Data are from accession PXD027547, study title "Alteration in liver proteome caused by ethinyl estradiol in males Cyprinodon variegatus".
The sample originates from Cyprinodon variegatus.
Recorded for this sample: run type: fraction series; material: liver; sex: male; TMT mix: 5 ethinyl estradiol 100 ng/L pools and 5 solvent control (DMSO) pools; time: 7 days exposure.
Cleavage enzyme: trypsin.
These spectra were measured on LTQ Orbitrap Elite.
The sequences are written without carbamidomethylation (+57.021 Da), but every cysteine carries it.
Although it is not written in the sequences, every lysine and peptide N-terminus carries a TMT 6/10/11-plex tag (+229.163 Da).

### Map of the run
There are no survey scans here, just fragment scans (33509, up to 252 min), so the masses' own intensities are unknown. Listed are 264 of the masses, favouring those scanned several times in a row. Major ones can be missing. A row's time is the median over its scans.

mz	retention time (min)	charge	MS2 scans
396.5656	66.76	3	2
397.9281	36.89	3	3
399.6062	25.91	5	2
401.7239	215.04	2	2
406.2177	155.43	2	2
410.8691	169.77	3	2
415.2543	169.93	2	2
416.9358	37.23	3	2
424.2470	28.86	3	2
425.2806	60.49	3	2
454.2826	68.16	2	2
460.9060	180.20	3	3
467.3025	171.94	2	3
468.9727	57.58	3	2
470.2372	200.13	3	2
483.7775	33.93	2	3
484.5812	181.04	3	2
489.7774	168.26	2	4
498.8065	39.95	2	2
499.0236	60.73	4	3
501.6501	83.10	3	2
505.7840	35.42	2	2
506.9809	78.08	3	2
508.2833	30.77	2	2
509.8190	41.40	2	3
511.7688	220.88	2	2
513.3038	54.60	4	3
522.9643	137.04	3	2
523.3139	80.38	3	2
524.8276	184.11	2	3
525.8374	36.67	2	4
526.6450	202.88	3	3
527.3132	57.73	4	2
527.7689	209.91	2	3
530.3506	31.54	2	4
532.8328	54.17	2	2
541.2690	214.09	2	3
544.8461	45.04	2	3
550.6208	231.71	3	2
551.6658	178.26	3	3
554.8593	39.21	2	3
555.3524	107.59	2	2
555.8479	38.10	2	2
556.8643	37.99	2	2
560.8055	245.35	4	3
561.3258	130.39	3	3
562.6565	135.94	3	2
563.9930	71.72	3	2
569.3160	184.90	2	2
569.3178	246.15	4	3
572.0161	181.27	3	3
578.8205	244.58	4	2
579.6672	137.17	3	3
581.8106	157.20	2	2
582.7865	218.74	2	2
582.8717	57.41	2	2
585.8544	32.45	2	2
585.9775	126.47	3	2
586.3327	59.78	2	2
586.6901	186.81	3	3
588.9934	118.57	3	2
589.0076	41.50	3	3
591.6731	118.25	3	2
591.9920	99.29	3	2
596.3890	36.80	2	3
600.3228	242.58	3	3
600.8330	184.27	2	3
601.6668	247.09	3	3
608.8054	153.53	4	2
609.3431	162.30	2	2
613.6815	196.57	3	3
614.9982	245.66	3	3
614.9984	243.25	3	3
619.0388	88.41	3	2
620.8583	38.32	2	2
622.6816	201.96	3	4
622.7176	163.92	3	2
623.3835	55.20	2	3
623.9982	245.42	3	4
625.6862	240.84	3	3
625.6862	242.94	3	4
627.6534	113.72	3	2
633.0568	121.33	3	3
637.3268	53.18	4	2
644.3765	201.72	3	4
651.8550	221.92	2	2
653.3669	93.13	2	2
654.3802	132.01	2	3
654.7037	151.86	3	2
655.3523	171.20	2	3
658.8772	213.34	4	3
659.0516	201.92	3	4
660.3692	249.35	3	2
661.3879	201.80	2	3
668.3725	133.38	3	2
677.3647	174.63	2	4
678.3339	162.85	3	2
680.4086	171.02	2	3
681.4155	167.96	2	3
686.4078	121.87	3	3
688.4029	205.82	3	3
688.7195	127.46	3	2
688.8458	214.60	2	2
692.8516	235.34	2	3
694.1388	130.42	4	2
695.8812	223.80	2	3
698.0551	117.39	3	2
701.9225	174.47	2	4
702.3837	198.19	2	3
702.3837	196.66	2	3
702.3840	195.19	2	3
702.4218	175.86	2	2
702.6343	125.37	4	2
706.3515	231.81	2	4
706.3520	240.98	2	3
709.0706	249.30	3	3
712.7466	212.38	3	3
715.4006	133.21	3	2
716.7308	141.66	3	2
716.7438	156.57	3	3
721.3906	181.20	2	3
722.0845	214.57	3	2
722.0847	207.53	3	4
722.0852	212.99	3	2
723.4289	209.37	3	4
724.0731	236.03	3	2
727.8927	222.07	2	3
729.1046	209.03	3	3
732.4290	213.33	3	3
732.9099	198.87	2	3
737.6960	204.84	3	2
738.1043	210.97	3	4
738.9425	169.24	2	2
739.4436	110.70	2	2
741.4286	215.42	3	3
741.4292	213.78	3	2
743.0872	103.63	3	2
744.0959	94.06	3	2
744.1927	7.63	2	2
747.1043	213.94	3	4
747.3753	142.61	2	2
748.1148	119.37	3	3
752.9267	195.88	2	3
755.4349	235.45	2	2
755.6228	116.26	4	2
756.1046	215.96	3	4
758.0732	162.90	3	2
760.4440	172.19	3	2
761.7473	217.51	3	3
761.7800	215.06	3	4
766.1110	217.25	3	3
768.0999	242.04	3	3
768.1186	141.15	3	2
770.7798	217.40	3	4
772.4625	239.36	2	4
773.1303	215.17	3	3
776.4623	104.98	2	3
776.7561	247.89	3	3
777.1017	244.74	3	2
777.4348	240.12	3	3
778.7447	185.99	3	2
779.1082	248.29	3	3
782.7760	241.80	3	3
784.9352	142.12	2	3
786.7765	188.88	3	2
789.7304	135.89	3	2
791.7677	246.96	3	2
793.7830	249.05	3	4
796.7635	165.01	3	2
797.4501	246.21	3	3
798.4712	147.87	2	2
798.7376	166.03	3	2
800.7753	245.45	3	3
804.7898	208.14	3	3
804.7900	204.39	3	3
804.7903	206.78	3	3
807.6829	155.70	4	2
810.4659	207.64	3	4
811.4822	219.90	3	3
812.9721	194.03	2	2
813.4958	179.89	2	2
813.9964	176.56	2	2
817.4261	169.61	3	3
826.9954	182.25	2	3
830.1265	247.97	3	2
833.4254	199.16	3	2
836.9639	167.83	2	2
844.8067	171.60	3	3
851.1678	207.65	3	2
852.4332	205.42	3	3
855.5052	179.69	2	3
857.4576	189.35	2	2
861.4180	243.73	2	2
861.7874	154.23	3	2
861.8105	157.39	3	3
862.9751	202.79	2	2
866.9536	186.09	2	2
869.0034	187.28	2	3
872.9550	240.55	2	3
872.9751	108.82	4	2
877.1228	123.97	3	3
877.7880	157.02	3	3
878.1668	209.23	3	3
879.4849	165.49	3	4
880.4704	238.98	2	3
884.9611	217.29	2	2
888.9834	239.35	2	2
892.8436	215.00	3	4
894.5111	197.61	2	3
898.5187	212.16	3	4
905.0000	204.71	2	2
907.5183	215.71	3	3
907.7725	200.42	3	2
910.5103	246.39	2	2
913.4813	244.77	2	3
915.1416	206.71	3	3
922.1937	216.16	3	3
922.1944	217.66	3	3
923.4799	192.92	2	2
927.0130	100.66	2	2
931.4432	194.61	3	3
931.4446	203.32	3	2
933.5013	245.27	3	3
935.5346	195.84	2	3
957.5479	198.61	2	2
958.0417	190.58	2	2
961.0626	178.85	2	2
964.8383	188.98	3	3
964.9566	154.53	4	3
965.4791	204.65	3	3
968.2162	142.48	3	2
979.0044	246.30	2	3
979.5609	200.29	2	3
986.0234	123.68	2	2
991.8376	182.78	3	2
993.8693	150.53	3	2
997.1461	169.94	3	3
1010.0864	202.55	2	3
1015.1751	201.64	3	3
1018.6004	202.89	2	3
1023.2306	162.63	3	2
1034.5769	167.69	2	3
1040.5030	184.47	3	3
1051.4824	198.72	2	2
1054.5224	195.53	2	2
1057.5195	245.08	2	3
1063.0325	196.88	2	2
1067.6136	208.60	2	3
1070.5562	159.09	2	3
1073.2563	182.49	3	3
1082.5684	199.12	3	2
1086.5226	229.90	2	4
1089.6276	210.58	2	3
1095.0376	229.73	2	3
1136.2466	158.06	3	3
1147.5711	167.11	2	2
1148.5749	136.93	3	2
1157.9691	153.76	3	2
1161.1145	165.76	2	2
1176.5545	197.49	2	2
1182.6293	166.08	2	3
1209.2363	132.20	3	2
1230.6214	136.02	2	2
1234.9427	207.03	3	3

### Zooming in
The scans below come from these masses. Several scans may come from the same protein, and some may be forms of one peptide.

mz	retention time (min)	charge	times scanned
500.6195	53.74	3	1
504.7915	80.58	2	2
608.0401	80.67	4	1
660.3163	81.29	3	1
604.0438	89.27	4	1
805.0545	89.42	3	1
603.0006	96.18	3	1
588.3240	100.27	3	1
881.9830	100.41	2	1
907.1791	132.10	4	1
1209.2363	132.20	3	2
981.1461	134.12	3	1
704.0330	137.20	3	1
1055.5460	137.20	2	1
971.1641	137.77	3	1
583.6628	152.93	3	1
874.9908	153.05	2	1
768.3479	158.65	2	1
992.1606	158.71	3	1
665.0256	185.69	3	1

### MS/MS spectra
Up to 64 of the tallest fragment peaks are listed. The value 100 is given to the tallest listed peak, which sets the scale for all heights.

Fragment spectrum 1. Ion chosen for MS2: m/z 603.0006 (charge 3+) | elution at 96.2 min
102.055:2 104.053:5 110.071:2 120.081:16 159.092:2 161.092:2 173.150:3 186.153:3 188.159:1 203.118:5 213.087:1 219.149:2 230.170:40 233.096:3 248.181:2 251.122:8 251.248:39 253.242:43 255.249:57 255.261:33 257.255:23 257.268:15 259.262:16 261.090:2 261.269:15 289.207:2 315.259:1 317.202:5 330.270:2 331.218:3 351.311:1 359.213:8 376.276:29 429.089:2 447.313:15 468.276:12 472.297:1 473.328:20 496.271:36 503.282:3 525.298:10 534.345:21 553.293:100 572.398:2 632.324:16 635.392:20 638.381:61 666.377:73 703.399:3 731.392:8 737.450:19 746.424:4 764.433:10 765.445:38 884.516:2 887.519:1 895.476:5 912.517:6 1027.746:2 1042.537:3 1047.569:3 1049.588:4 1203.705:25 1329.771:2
Peak annotations: y1 +K at 376.276, y2 +A at 447.313, y3 +S at 534.345, y4 +T at 635.392, y5 +E at 764.433, y6 +M at 895.476, y7 +F at 1042.537, b1 +E at 359.213, b2 +H at 496.271, b3 +G at 553.293, b4 +L at 666.377, b5 +V at 765.445, b6 +F at 912.517, y5-H2O at 746.424, a1 at 331.218, a2 at 468.276, a3 at 525.298, a4 at 638.381, a5 at 737.450, a6 at 884.516, ME-CO internal at 233.096, ME internal at 261.090, imm(E) at 102.055, imm(M) at 104.053, imm(H) at 110.071, imm(F) at 120.081, tag ion at 230.170
Peptide call: EHGLVFMETSAK
Confidence: 99%
Other contenders: n/a

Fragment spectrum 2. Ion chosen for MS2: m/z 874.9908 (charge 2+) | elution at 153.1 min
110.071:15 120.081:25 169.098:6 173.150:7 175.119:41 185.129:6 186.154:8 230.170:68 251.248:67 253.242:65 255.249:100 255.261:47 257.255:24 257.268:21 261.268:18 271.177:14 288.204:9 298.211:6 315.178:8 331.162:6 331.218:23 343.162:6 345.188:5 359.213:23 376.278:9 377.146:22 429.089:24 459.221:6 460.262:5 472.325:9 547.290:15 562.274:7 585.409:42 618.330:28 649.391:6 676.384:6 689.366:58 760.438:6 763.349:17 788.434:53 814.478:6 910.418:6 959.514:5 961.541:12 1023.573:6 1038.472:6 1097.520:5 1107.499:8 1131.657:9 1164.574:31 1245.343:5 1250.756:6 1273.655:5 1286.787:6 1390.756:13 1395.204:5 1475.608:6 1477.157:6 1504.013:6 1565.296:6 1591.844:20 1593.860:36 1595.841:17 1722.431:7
Peak annotations: y1 +R at 175.119, y2 +L at 288.204, y4 +AL at 472.325, y5 +I at 585.409, y7 +ND at 814.478, y8 +F at 961.541, y10 +AV at 1131.657, y13 +TSA at 1390.756, b1 +E at 359.213, b2 +T at 460.262, b3 +S at 547.290, b4 +A at 618.330, b5 +A at 689.366, b6 +V at 788.434, b9 +FND at 1164.574, y2-NH3 at 271.177, a1 at 331.218, a6 at 760.438, IAL internal at 298.211, TSAA internal at 331.162, NDI internal at 343.162, FND internal at 377.146, imm(F) at 120.081, tag ion at 230.170
Peptide call: ETSAAVFNDIALLR
Confidence: 99%
Other contenders: n/a

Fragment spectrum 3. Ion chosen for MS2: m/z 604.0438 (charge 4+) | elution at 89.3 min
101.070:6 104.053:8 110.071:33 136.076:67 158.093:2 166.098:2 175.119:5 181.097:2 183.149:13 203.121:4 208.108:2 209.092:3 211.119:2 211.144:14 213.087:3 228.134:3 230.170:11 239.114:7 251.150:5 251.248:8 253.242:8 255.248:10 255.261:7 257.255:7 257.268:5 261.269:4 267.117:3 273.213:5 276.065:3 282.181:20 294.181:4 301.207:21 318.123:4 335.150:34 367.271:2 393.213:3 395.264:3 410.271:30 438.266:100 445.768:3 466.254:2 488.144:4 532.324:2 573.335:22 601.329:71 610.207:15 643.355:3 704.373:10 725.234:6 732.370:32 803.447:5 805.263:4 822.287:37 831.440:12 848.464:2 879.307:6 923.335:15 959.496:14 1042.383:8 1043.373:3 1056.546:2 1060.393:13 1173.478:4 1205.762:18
Peak annotations: y1 +R at 175.119, y2 +C at 335.150, y4 +CD at 610.207, y5 +D at 725.234, y6 +P at 822.287, y7 +T at 923.335, y8 +H at 1060.393, y9 +L at 1173.478, b1 +A at 301.207, b2 +H at 438.266, b3 +Y at 601.329, b4 +M at 732.370, b5 +V at 831.440, b6 +Q at 959.496, b7 +P at 1056.546, y1-NH3 at 158.093, y2-NH3 at 318.123, y6-NH3 at 805.263, y8-H2O at 1042.383, y8-NH3 at 1043.373, a1 at 273.213, a2 at 410.271, a3 at 573.335, a4 at 704.373, a5 at 803.447, PL-CO internal at 183.149, HT-CO internal at 211.119, PL internal at 211.144, PD internal at 213.087, VQ internal at 228.134, HT internal at 239.114, LH internal at 251.150, DC internal at 276.065, PLA internal at 282.181, PLAL internal at 395.264, PDCD internal at 488.144, PLALH internal at 532.324, imm(Q) at 101.070, imm(M) at 104.053, imm(H) at 110.071, imm(Y) at 136.076, tag ion at 230.170
Peptide call: AHYMVQPLALHTPDCDCR
Confidence: 99%
Other contenders: n/a

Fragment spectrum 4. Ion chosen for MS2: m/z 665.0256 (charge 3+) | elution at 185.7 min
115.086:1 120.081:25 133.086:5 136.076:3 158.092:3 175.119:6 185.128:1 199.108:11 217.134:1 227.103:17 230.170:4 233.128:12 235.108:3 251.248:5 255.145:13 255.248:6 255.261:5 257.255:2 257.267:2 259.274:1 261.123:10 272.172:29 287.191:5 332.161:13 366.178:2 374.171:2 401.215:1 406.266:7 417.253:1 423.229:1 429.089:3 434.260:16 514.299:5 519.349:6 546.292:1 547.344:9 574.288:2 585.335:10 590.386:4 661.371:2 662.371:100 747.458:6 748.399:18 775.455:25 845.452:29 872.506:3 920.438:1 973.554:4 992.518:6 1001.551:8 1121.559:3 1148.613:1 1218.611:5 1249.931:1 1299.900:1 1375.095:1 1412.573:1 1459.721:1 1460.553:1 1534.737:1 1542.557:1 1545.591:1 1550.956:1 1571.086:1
Peak annotations: y1 +R at 175.119, y2 +P at 272.172, y3 +E at 401.215, y4 +L at 514.299, y5 +A at 585.335, y6 +Y at 748.399, y7 +P at 845.452, y7^2 at 423.229, y8 +F at 992.518, y9 +E at 1121.559, y10 +P at 1218.611, b1 +G at 287.191, b2 +F at 434.260, b3 +I at 547.344, b4 +D at 662.371, b5 +L at 775.455, b6 +P at 872.506, b7 +E at 1001.551, b8 +F at 1148.613, y1-NH3 at 158.092, y2-NH3 at 255.145, a2 at 406.266, a3 at 519.349, a5 at 747.458, a7 at 973.554, AL internal at 185.128, PE-CO internal at 199.108, PE internal at 227.103, PY-CO internal at 233.128, YA internal at 235.108, PY internal at 261.123, PYA internal at 332.161, PEF internal at 374.171, PYALE internal at 574.288, imm(F) at 120.081, imm(Y) at 136.076, tag ion at 230.170
Peptide call: GFIDLPEFPYALEPR
Confidence: 99%
Other contenders: n/a

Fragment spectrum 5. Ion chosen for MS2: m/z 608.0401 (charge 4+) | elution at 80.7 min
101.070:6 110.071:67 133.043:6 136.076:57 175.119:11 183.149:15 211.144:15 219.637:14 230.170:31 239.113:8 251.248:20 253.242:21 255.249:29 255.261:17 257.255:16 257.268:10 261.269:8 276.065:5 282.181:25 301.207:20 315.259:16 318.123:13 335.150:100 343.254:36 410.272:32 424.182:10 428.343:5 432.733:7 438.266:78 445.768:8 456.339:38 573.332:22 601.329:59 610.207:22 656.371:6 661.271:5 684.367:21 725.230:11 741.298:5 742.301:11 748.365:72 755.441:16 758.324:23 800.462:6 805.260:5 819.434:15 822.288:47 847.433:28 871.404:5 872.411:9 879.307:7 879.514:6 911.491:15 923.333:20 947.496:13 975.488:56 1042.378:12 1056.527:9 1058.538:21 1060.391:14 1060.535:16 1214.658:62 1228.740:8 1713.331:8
Against scan 3, the neutral mass is about 15.99 Da heavier. Shared peaks include scan 3's b3, y1, y2, y4, y5, y6, y7 and y8. Moved by the same mass: scan 3's b4 to 748.365, b5 to 847.433, b6 to 975.488.
Peak annotations: y1 +R at 175.119, y2 +C at 335.150, y4 +CD at 610.207, y5 +D at 725.230, y6 +P at 822.288, y7 +T at 923.333, y8 +H at 1060.391, b1 +A at 301.207, b2 +H at 438.266, b2^2 at 219.637, b3 +Y at 601.329, b4 +M(+15.99) at 748.365, b5 +V at 847.433, b6 +Q at 975.488, y2-NH3 at 318.123, y6-NH3 at 805.260, y8-H2O at 1042.378, b4-CH4SO at 684.367, b6-CH4SO at 911.491, a2 at 410.272, a3 at 573.332, a5 at 819.434, a6 at 947.496, PL-CO internal at 183.149, PL internal at 211.144, HT internal at 239.113, DC internal at 276.065, PLA internal at 282.181, imm(Q) at 101.070, imm(H) at 110.071, imm(C(cam)) at 133.043, imm(Y) at 136.076, tag ion at 230.170
Peptide call: AHYM(+15.99)VQPLALHTPDCDCR
Confidence: 99%
Other contenders: n/a
Probable second peptide in the scan: LLPPNDCR, charge 2, m/z 607.33; its peaks: b2 at 456.339, y5 at 661.271, y6 at 758.324, y7 at 871.404, b6 at 879.514

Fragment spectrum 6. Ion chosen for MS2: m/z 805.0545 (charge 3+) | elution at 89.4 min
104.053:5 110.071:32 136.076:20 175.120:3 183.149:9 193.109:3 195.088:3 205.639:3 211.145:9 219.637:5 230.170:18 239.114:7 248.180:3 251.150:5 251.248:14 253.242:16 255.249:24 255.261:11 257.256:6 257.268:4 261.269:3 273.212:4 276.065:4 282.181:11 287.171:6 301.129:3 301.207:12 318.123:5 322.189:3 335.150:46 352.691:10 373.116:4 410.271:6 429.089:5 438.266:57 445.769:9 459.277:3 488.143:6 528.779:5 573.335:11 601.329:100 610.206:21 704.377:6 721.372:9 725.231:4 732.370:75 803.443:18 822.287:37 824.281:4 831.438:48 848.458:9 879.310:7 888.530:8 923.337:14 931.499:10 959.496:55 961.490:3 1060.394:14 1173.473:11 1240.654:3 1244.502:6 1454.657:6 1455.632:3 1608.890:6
The same neutral mass as scan 3, in a different charge state and at about the same time. Recurring here: scan 3's y1, y2, y4, y5, y6, y7, y8 and y9.
Peak annotations: y1 +R at 175.120, y2 +C at 335.150, y4 +CD at 610.206, y5 +D at 725.231, y6 +P at 822.287, y7 +T at 923.337, y8 +H at 1060.394, y9 +L at 1173.473, y12 +PLA at 1454.657, b1 +A at 301.207, b2 +H at 438.266, b2^2 at 219.637, b3 +Y at 601.329, b4 +M at 732.370, b5 +V at 831.438, b6 +Q at 959.496, b7^2 +P at 528.779, y2-NH3 at 318.123, a1 at 273.212, a2 at 410.271, a3 at 573.335, a4 at 704.377, a5 at 803.443, a6 at 931.499, PL-CO internal at 183.149, PL internal at 211.145, HT internal at 239.114, LH internal at 251.150, DC internal at 276.065, PLA internal at 282.181, HY internal at 301.129, ALH internal at 322.189, PDC internal at 373.116, PDCD internal at 488.143, imm(M) at 104.053, imm(H) at 110.071, imm(Y) at 136.076, tag ion at 230.170
Peptide call: AHYMVQPLALHTPDCDCR
Confidence: 99%
Other contenders: n/a

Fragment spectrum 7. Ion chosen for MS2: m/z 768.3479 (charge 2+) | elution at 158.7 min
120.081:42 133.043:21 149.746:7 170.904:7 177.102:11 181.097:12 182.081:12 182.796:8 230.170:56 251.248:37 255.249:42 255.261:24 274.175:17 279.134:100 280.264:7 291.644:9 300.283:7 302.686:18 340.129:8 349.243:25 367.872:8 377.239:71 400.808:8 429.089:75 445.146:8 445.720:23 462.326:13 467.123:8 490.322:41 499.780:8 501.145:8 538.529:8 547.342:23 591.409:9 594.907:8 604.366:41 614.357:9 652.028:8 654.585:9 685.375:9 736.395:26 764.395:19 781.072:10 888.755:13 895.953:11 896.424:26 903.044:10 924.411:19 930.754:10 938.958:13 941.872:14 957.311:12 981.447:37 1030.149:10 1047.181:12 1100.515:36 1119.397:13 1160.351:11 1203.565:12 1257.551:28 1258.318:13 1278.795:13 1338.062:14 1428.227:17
Peak annotations: y1 +Y at 182.081, y2 +P at 279.134, b1 +F at 377.239, b2 +I at 490.322, b3 +G at 547.342, b4 +G at 604.366, b5 +C at 764.395, b7 +CG at 981.447, b9 +FE at 1257.551, a1 at 349.243, a2 at 462.326, imm(F) at 120.081, imm(C(cam)) at 133.043, tag ion at 230.170
Peptide call: FIGGCCGFEPY
Confidence: 99%
Other contenders: n/a

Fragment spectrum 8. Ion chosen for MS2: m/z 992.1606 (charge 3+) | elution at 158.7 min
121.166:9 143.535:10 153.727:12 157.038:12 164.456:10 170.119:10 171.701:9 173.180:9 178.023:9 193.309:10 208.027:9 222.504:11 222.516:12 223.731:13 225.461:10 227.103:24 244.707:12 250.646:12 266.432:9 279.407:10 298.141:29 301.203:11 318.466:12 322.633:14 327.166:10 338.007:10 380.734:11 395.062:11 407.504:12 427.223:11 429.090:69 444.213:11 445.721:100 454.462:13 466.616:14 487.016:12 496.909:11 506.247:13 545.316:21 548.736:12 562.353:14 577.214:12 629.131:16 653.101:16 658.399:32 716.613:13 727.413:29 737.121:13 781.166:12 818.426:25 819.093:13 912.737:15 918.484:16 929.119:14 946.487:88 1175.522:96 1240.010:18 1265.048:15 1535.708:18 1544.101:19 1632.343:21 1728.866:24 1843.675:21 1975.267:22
Peak annotations: y10 at 1175.522, b3 +VDT at 545.316, b4 +L at 658.399, b5 +C at 818.426, b6 +Q at 946.487, PEA internal at 298.141
Peptide call: VDTLCQPEAISSVAVPAAWCSVNRD
Confidence: 60%
Other contenders: n/a

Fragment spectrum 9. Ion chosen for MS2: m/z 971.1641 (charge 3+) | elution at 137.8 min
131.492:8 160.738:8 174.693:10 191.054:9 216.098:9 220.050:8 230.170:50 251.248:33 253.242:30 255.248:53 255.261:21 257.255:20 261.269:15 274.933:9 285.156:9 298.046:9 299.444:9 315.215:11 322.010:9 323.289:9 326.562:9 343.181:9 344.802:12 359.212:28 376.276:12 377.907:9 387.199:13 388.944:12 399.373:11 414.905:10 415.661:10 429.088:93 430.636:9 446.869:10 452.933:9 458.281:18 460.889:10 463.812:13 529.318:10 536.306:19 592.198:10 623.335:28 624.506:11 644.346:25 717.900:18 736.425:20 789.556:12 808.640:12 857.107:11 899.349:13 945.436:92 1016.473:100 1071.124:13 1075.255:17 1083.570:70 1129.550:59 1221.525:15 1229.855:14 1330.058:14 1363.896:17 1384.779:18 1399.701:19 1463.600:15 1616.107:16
Peak annotations: y1 +K at 376.276, y2 +C at 536.306, y3 +S at 623.335, y4 +L at 736.425, y7 +PSY at 1083.570, y10 +SQT at 1399.701, b1 +E at 359.212, b2 +V at 458.281, b3 +A at 529.318, b4 +D at 644.346, b7 +EGD at 945.436, b8 +A at 1016.473, b9 +L at 1129.550, VAGG internal at 285.156, tag ion at 230.170
Peptide call: EVADEGDALVAGGVSQTPSYLSCK
Confidence: 99%
Other contenders: n/a

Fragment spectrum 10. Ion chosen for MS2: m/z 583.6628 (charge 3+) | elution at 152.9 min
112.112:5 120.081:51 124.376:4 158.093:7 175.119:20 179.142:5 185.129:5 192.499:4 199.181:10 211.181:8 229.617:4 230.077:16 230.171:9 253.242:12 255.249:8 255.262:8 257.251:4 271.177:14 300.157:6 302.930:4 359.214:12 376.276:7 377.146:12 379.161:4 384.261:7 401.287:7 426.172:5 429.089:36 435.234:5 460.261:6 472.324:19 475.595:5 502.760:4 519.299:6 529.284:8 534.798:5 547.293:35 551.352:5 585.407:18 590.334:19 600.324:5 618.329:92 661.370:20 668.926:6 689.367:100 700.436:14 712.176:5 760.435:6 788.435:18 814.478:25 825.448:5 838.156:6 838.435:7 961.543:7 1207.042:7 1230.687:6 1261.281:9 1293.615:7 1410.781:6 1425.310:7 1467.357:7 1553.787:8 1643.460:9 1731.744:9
Same neutral mass as scan 2, at another charge and at about the same time. Recurring here: that scan's b4, b5, b6, y1, y4, y5, y7 and y8.
Peak annotations: y1 +R at 175.119, y3 +LL at 401.287, y4 +A at 472.324, y5 +I at 585.407, y6 +D at 700.436, y7 +N at 814.478, y8 +F at 961.543, b1 +E at 359.214, b2 +T at 460.261, b3 +S at 547.293, b4 +A at 618.329, b5 +A at 689.367, b6 +V at 788.435, y1-NH3 at 158.093, y2-NH3 at 271.177, y3-NH3 at 384.261, b3-H2O at 529.284, b4-H2O at 600.324, a3 at 519.299, a4 at 590.334, a5 at 661.370, a6 at 760.435, IA internal at 185.129, ND internal at 230.077, DIA internal at 300.157, FND internal at 377.146, imm(F) at 120.081, tag ion at 230.171
Peptide call: ETSAAVFNDIALLR
Confidence: 99%
Other contenders: n/a

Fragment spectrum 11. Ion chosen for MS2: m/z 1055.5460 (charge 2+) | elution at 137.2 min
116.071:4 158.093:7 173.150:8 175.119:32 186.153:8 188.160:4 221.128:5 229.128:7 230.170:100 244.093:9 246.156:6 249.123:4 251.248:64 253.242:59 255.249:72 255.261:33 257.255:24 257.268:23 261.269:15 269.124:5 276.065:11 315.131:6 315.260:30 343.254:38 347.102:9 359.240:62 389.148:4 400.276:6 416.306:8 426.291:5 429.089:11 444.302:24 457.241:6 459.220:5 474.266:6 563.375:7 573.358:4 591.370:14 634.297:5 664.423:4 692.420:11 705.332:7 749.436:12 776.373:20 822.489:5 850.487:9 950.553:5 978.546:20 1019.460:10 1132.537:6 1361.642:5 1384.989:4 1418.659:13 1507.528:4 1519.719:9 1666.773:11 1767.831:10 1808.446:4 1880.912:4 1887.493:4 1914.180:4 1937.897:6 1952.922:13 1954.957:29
Peak annotations: y1 +R at 175.119, y2 +A at 246.156, y3 +L at 359.240, y4 +D at 474.266, y5 +C at 634.297, y6 +A at 705.332, y7 +A at 776.373, y9 +NE at 1019.460, y10 +I at 1132.537, y12 +TQ at 1361.642, y13 +G at 1418.659, y14 +T at 1519.719, y15 +F at 1666.773, y16 +T at 1767.831, b1 +L at 343.254, b2 +T at 444.302, b3 +F at 591.370, b4 +T at 692.420, b5 +G at 749.436, b6 +T at 850.487, b7 +Q at 978.546, y1-NH3 at 158.093, y2-NH3 at 229.128, y4-NH3 at 457.241, b2-H2O at 426.291, b3-H2O at 573.358, a1 at 315.260, a2 at 416.306, a3 at 563.375, a4 at 664.423, a6 at 822.489, a7 at 950.553, TF-CO internal at 221.128, NE internal at 244.093, TF internal at 249.123, CD internal at 276.065, NEA internal at 315.131, ACD internal at 347.102, CDL internal at 389.148, tag ion at 230.170
Peptide call: LTFTGTQINEAACDLAR
Confidence: 99%
Other contenders: n/a

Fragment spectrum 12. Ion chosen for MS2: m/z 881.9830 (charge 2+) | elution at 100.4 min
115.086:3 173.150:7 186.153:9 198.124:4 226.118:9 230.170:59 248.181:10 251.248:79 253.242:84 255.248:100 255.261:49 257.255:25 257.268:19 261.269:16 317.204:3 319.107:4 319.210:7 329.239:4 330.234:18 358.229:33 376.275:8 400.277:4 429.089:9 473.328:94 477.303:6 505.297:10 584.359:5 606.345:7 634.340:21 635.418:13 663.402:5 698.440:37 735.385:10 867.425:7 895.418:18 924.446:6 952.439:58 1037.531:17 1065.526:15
Peak annotations: y1 +K at 376.275, y2 +P at 473.328, y4 +PQ at 698.440, b1 +Q at 358.229, b2 +F at 505.297, b3 +E at 634.340, b4 +T at 735.385, b5 +C at 895.418, b6 +G at 952.439, b7 +I at 1065.526, y3-NH3 at 584.359, a1 at 330.234, a2 at 477.303, a3 at 606.345, a5 at 867.425, a6 at 924.446, a7 at 1037.531, TCG internal at 319.107, tag ion at 230.170
Peptide call: QFETCGIPQPK
Confidence: 99%
Other contenders: n/a

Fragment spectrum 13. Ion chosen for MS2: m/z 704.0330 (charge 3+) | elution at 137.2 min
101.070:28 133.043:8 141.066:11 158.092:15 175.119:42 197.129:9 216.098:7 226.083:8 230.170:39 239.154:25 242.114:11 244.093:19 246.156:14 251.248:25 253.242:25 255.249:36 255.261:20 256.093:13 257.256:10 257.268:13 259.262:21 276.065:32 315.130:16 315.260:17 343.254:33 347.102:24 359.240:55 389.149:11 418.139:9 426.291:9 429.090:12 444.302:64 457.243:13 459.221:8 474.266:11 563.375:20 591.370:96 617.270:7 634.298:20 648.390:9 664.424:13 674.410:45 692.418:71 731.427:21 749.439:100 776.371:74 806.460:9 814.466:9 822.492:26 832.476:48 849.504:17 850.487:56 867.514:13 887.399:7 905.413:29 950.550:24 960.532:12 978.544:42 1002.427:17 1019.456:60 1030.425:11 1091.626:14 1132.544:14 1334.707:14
The same neutral mass as scan 11, at another charge and at about the same time. Shared peaks include scan 11's y1, y2, y3, y4, y5, y7, y9 and y10.
Peak annotations: y1 +R at 175.119, y2 +A at 246.156, y3 +L at 359.240, y4 +D at 474.266, y5 +C at 634.298, y7 +AA at 776.371, y8 +E at 905.413, y9 +N at 1019.456, y10 +I at 1132.544, b1 +L at 343.254, b2 +T at 444.302, b3 +F at 591.370, b4 +T at 692.418, b5 +G at 749.439, b6 +T at 850.487, b7 +Q at 978.544, b8 +I at 1091.626, b10 +NE at 1334.707, y1-NH3 at 158.092, y4-NH3 at 457.243, y5-NH3 at 617.270, y8-H2O at 887.399, y9-NH3 at 1002.427, b2-H2O at 426.291, b4-H2O at 674.410, b5-H2O at 731.427, b6-H2O at 832.476, b7-H2O at 960.532, a1 at 315.260, a3 at 563.375, a4 at 664.424, a6 at 822.492, a7 at 950.550, NE-CO internal at 216.098, NE-H2O internal at 226.083, NE internal at 244.093, CD internal at 276.065, NEA internal at 315.130, ACD internal at 347.102, CDL internal at 389.149, AACD internal at 418.139, imm(Q) at 101.070, imm(C(cam)) at 133.043, tag ion at 230.170
Peptide call: LTFTGTQINEAACDLAR
Confidence: 99%
Other contenders: n/a

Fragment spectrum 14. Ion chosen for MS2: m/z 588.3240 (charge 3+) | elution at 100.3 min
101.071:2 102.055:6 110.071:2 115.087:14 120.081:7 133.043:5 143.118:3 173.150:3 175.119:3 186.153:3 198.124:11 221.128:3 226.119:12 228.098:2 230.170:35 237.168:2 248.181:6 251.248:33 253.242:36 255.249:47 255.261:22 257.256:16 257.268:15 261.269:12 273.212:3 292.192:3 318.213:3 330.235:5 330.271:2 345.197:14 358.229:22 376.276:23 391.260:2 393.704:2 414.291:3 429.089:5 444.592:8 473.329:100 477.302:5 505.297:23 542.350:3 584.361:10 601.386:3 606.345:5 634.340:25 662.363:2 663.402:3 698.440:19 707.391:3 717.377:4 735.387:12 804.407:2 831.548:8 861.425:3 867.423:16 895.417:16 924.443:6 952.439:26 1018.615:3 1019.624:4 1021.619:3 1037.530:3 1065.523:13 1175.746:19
Same neutral mass as scan 12, at another charge and at about the same time. Shared peaks include that scan's b3, b4, b5, b6, b7, y1, y2 and y4.
Peak annotations: y1 +K at 376.276, y2 +P at 473.329, y2^2 at 237.168, y3 +Q at 601.386, y4 +P at 698.440, b1 +Q at 358.229, b2 +F at 505.297, b3 +E at 634.340, b4 +T at 735.387, b5 +C at 895.417, b6 +G at 952.439, b7 +I at 1065.523, y3-NH3 at 584.361, b4-H2O at 717.377, a1 at 330.235, a2 at 477.302, a3 at 606.345, a4 at 707.391, a5 at 867.423, a6 at 924.443, a7 at 1037.530, PQ-CO internal at 198.124, PQ internal at 226.119, imm(Q) at 101.071, imm(E) at 102.055, imm(F) at 120.081, imm(C(cam)) at 133.043, tag ion at 230.170
Peptide call: QFETCGIPQPK
Confidence: 99%
Other contenders: n/a

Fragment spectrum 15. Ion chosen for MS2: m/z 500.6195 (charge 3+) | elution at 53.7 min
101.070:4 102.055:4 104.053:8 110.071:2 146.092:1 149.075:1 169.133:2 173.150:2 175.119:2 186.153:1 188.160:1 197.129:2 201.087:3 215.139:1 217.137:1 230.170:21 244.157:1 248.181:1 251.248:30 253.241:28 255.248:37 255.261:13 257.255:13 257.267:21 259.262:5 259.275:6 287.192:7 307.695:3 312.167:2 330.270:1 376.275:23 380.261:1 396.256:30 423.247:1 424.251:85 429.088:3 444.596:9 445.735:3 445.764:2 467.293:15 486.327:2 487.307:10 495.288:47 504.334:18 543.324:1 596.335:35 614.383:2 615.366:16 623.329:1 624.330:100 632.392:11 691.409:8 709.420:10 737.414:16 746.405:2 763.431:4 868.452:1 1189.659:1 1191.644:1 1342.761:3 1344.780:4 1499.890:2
Peak annotations: y1 +K at 376.275, y2 +Q at 504.334, y3 +Q at 632.392, y4 +M at 763.431, b1 +G at 287.192, b2 +H at 424.251, b3 +A at 495.288, b4 +E at 624.330, b5 +L at 737.414, b6 +M at 868.452, y2-H2O at 486.327, y2-NH3 at 487.307, y2-NH3^2 at 244.157, y3-H2O at 614.383, y3-NH3 at 615.366, y4-NH3 at 746.405, a2 at 396.256, a3 at 467.293, a4 at 596.335, a5 at 709.420, AE internal at 201.087, imm(Q) at 101.070, imm(E) at 102.055, imm(M) at 104.053, imm(H) at 110.071, tag ion at 230.170
Peptide call: GHAELMQQK
Confidence: 99%
Other contenders: n/a

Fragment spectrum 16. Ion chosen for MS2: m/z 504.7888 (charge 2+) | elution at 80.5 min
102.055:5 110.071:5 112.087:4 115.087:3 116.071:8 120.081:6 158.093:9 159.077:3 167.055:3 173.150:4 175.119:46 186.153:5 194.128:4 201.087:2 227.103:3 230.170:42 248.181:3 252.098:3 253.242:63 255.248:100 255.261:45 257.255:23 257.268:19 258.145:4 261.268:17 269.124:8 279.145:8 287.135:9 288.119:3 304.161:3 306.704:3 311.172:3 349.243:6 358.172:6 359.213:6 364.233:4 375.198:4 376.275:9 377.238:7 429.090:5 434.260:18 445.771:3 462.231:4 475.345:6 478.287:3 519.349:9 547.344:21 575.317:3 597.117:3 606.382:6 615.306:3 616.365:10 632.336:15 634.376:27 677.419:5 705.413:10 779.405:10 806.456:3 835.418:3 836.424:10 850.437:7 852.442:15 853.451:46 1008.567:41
Peak annotations: y1 +R at 175.119, y2 +E at 304.161, y3 +A at 375.198, y4 +S at 462.231, y5 +L at 575.317, y6 +G at 632.336, b1 +F at 377.238, b2 +G at 434.260, b3 +L at 547.344, b4 +S at 634.376, b5 +A at 705.413, y1-NH3 at 158.093, y2-NH3 at 287.135, y3-NH3 at 358.172, y6-NH3 at 615.306, b4-H2O at 616.365, a1 at 349.243, a3 at 519.349, a4 at 606.382, a5 at 677.419, precursor at 1008.567, GLS internal at 258.145, SAE internal at 288.119, imm(E) at 102.055, imm(R-NH3) at 112.087, imm(F) at 120.081, tag ion at 230.170
Peptide call: FGLSAER
Confidence: 99%
Other contenders: n/a

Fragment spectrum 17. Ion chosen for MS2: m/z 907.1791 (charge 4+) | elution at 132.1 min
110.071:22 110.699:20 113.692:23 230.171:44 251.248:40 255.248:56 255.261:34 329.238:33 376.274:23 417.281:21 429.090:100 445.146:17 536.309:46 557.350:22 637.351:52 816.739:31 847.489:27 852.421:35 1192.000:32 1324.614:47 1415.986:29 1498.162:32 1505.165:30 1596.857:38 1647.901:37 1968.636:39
Peak annotations: y1 +K at 376.274, y2 +C at 536.309, y3 +T at 637.351, y5 +PL at 847.489, b1 +V at 329.238, b3 +LD at 557.350, b10 at 1324.614, imm(H) at 110.071, tag ion at 230.171
Peptide call: VLDNSMFCAGHLQGGVDSCQGDSGGPLTCK
Confidence: 60%
Other contenders: n/a

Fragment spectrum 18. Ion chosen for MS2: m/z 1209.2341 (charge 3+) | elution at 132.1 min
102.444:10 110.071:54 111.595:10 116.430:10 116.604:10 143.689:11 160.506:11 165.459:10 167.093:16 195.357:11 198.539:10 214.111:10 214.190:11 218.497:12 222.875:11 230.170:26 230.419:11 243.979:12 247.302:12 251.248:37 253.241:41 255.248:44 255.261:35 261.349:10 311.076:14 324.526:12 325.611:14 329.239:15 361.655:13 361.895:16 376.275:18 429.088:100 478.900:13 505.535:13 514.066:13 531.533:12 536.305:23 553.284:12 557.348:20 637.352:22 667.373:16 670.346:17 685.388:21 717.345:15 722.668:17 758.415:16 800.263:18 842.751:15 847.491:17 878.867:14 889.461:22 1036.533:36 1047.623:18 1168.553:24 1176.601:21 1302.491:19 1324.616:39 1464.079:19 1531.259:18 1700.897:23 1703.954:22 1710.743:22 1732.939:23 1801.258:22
Peak annotations: y1 +K at 376.275, y2 +C at 536.305, y3 +T at 637.352, y5 +PL at 847.491, y14 at 1710.743, b1 +V at 329.239, b3 +LD at 557.348, b5 +NS at 758.415, b6 +M at 889.461, b7 +F at 1036.533, b10 +CAG at 1324.616, imm(H) at 110.071, tag ion at 230.170
Peptide call: VLDNSMFCAGHLQGGVDSCQGDSGGPLTCK
Confidence: 90%
Other contenders: n/a

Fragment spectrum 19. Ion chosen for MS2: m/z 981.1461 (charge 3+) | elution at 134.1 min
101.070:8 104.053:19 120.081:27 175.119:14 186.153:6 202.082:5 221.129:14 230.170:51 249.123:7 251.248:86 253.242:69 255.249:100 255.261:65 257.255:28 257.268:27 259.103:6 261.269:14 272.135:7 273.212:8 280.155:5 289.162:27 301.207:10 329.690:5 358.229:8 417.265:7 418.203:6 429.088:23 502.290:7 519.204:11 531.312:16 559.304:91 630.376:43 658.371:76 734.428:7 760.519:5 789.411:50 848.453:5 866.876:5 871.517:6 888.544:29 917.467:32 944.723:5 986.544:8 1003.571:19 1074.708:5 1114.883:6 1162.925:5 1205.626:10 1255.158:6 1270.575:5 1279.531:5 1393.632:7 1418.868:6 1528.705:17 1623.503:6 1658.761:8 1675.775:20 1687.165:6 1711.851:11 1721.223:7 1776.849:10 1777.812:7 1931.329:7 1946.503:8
Peak annotations: y1 +R at 175.119, y2 +N at 289.162, y3 +E at 418.203, y5 +KL at 888.544, y6 +D at 1003.571, y6^2 at 502.290, y8 +SD at 1205.626, y11 +FYC at 1675.775, y12 +T at 1776.849, b1 +A at 301.207, b2 +G at 358.229, b4 +SN at 559.304, b5 +V at 658.371, b6 +M at 789.411, b7 +Q at 917.467, y2-NH3 at 272.135, y5-NH3 at 871.517, y6-NH3 at 986.544, y11-NH3 at 1658.761, a1 at 273.212, a3 at 417.265, a4 at 531.312, a5 at 630.376, SN internal at 202.082, TF-CO internal at 221.129, TF internal at 249.123, GSN internal at 259.103, imm(Q) at 101.070, imm(M) at 104.053, imm(F) at 120.081, tag ion at 230.170
Peptide call: AGSNVMQTFTFYCSDDKLENR
Confidence: 99%
Other contenders: n/a

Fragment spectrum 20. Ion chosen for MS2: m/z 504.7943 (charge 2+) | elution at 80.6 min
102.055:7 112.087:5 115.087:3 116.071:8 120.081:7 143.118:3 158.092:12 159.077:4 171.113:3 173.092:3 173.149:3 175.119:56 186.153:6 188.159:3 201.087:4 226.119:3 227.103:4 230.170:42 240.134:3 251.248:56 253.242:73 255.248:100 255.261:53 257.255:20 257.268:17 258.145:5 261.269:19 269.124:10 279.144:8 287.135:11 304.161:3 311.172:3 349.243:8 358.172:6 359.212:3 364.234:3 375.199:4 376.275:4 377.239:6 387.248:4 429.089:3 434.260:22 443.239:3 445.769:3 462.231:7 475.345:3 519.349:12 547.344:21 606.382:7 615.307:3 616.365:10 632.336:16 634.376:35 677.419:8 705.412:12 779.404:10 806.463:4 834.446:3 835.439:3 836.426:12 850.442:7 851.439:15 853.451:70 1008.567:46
Same precursor as scan 16 and at about the same time. Shared peaks include scan 16's b3, b4, b5, y1, y2, y3, y4 and y6.
Peak annotations: y1 +R at 175.119, y2 +E at 304.161, y3 +A at 375.199, y4 +S at 462.231, y6 +GL at 632.336, b1 +F at 377.239, b2 +G at 434.260, b3 +L at 547.344, b4 +S at 634.376, b5 +A at 705.412, y1-NH3 at 158.092, y2-NH3 at 287.135, y3-NH3 at 358.172, y6-NH3 at 615.307, b4-H2O at 616.365, a1 at 349.243, a3 at 519.349, a4 at 606.382, a5 at 677.419, precursor at 1008.567, GLS-H2O internal at 240.134, GLS internal at 258.145, imm(E) at 102.055, imm(R-NH3) at 112.087, imm(F) at 120.081, tag ion at 230.170
Peptide call: FGLSAER
Confidence: 90%
Other contenders: n/a

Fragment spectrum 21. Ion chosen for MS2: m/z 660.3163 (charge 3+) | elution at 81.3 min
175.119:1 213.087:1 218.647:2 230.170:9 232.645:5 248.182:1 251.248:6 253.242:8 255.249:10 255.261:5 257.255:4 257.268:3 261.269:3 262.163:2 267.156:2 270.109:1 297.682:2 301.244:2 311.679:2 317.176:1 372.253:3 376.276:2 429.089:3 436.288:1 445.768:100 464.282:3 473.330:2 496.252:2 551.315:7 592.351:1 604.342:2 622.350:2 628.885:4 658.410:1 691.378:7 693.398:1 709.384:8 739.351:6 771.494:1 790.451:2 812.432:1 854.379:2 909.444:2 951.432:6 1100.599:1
Peak annotations: y1 +R at 175.119, y4 +GYT at 496.252, y6 +GW at 739.351, y7 +D at 854.379, y8 +P at 951.432, b2 +PH at 464.282, b2^2 at 232.645, b3 +S at 551.315, b4 +A at 622.350, b4^2 at 311.679, b5 +S at 709.384, b3-H2O^2 at 267.156, b4-H2O at 604.342, b5-H2O at 691.378, b7-H2O at 909.444, a2 at 436.288, PDG internal at 270.109, tag ion at 230.170
Peptide call: PHSASMSTPDGWGYTR
Confidence: 99%
Other contenders: n/a

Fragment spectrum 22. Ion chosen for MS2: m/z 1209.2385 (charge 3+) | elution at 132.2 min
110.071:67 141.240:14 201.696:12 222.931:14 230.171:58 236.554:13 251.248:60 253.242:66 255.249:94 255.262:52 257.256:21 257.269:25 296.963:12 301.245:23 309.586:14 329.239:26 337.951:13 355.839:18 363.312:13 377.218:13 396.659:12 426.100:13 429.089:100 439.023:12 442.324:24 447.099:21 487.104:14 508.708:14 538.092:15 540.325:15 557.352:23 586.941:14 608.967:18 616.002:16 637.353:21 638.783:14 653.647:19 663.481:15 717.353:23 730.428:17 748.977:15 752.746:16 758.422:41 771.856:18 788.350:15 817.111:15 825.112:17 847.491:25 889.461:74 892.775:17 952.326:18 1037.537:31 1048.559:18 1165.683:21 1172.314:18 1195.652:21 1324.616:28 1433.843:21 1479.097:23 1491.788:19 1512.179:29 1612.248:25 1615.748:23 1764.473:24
Same precursor as scan 18 and at about the same time. Shared peaks include that scan's b1, b3, b5, b6, b10, y3 and y5.
Peak annotations: y3 +TCK at 637.353, y5 +PL at 847.491, y8 +SGG at 1048.559, b1 +V at 329.239, b2 +L at 442.324, b3 +D at 557.352, b5 +NS at 758.422, b6 +M at 889.461, b10 at 1324.616, a1 at 301.245, a5 at 730.428, imm(H) at 110.071, tag ion at 230.171
Peptide call: VLDNSMFCAGHLQGGVDSCQGDSGGPLTCK
Confidence: 90%
Other contenders: n/a

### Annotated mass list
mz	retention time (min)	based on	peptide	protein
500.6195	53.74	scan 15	GHAELMQQK	Betaine-homocysteine methyltransferase (A0A3Q2E172)
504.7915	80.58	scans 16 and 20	FGLSAER	Glutathione S-transferase rho (A0A3Q2E7M0)
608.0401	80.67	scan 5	AHYM(+15.99)VQPLALHTPDCDCR	Betaine-homocysteine methyltransferase (A0A3Q2E172)
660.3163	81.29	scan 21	PHSASMSTPDGWGYTR	Betaine-homocysteine methyltransferase (A0A3Q2E172)
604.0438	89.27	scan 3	AHYMVQPLALHTPDCDCR	Betaine-homocysteine methyltransferase (A0A3Q2E172)
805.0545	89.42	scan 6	AHYMVQPLALHTPDCDCR	Betaine-homocysteine methyltransferase (A0A3Q2E172)
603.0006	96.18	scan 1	EHGLVFMETSAK	RAB2A, member RAS oncogene family (A0A3Q2D8F6)
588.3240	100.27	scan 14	QFETCGIPQPK	trypsin (A0A3Q2EB49)
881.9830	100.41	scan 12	QFETCGIPQPK	trypsin (A0A3Q2EB49)
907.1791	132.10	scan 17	VLDNSMFCAGHLQGGVDSCQGDSGGPLTCK (uncertain)	trypsin (A0A3Q2EB49), if the peptide is right
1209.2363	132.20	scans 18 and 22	VLDNSMFCAGHLQGGVDSCQGDSGGPLTCK	trypsin (A0A3Q2EB49)
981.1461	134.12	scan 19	AGSNVMQTFTFYCSDDKLENR	Betaine-homocysteine methyltransferase (A0A3Q2E172)
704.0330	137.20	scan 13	LTFTGTQINEAACDLAR	Betaine-homocysteine methyltransferase (A0A3Q2E172)
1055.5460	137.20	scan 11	LTFTGTQINEAACDLAR	Betaine-homocysteine methyltransferase (A0A3Q2E172)
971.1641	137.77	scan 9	EVADEGDALVAGGVSQTPSYLSCK	Betaine-homocysteine methyltransferase (A0A3Q2E172)
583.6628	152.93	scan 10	ETSAAVFNDIALLR	trypsin (A0A3Q2EB49)
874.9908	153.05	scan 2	ETSAAVFNDIALLR	trypsin (A0A3Q2EB49)
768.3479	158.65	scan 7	FIGGCCGFEPY	Betaine-homocysteine methyltransferase (A0A3Q2E172)
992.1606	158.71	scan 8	VDTLCQPEAISSVAVPAAWCSVNRD (uncertain)	N-terminal EF-hand calcium binding protein 2 (A0A3Q2D6R6), if the peptide is right
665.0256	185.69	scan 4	GFIDLPEFPYALEPR	Betaine-homocysteine methyltransferase (A0A3Q2E172)

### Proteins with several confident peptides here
- Scans 2, 10, 12, 14, 18 and 22: 3 peptides of trypsin (A0A3Q2EB49). These scans cover residues 382-392, 485-498 and 569-598 of its 642 residues. Scan 17 may belong here too.
- Scans 3, 4, 5, 6, 7, 9, 11, 13, 15, 19 and 21: 8 peptides of Betaine-homocysteine methyltransferase (A0A3Q2E172). These scans cover residues 73-93, 97-137, 247-279, 300-310 and 367-391 of its 409 residues.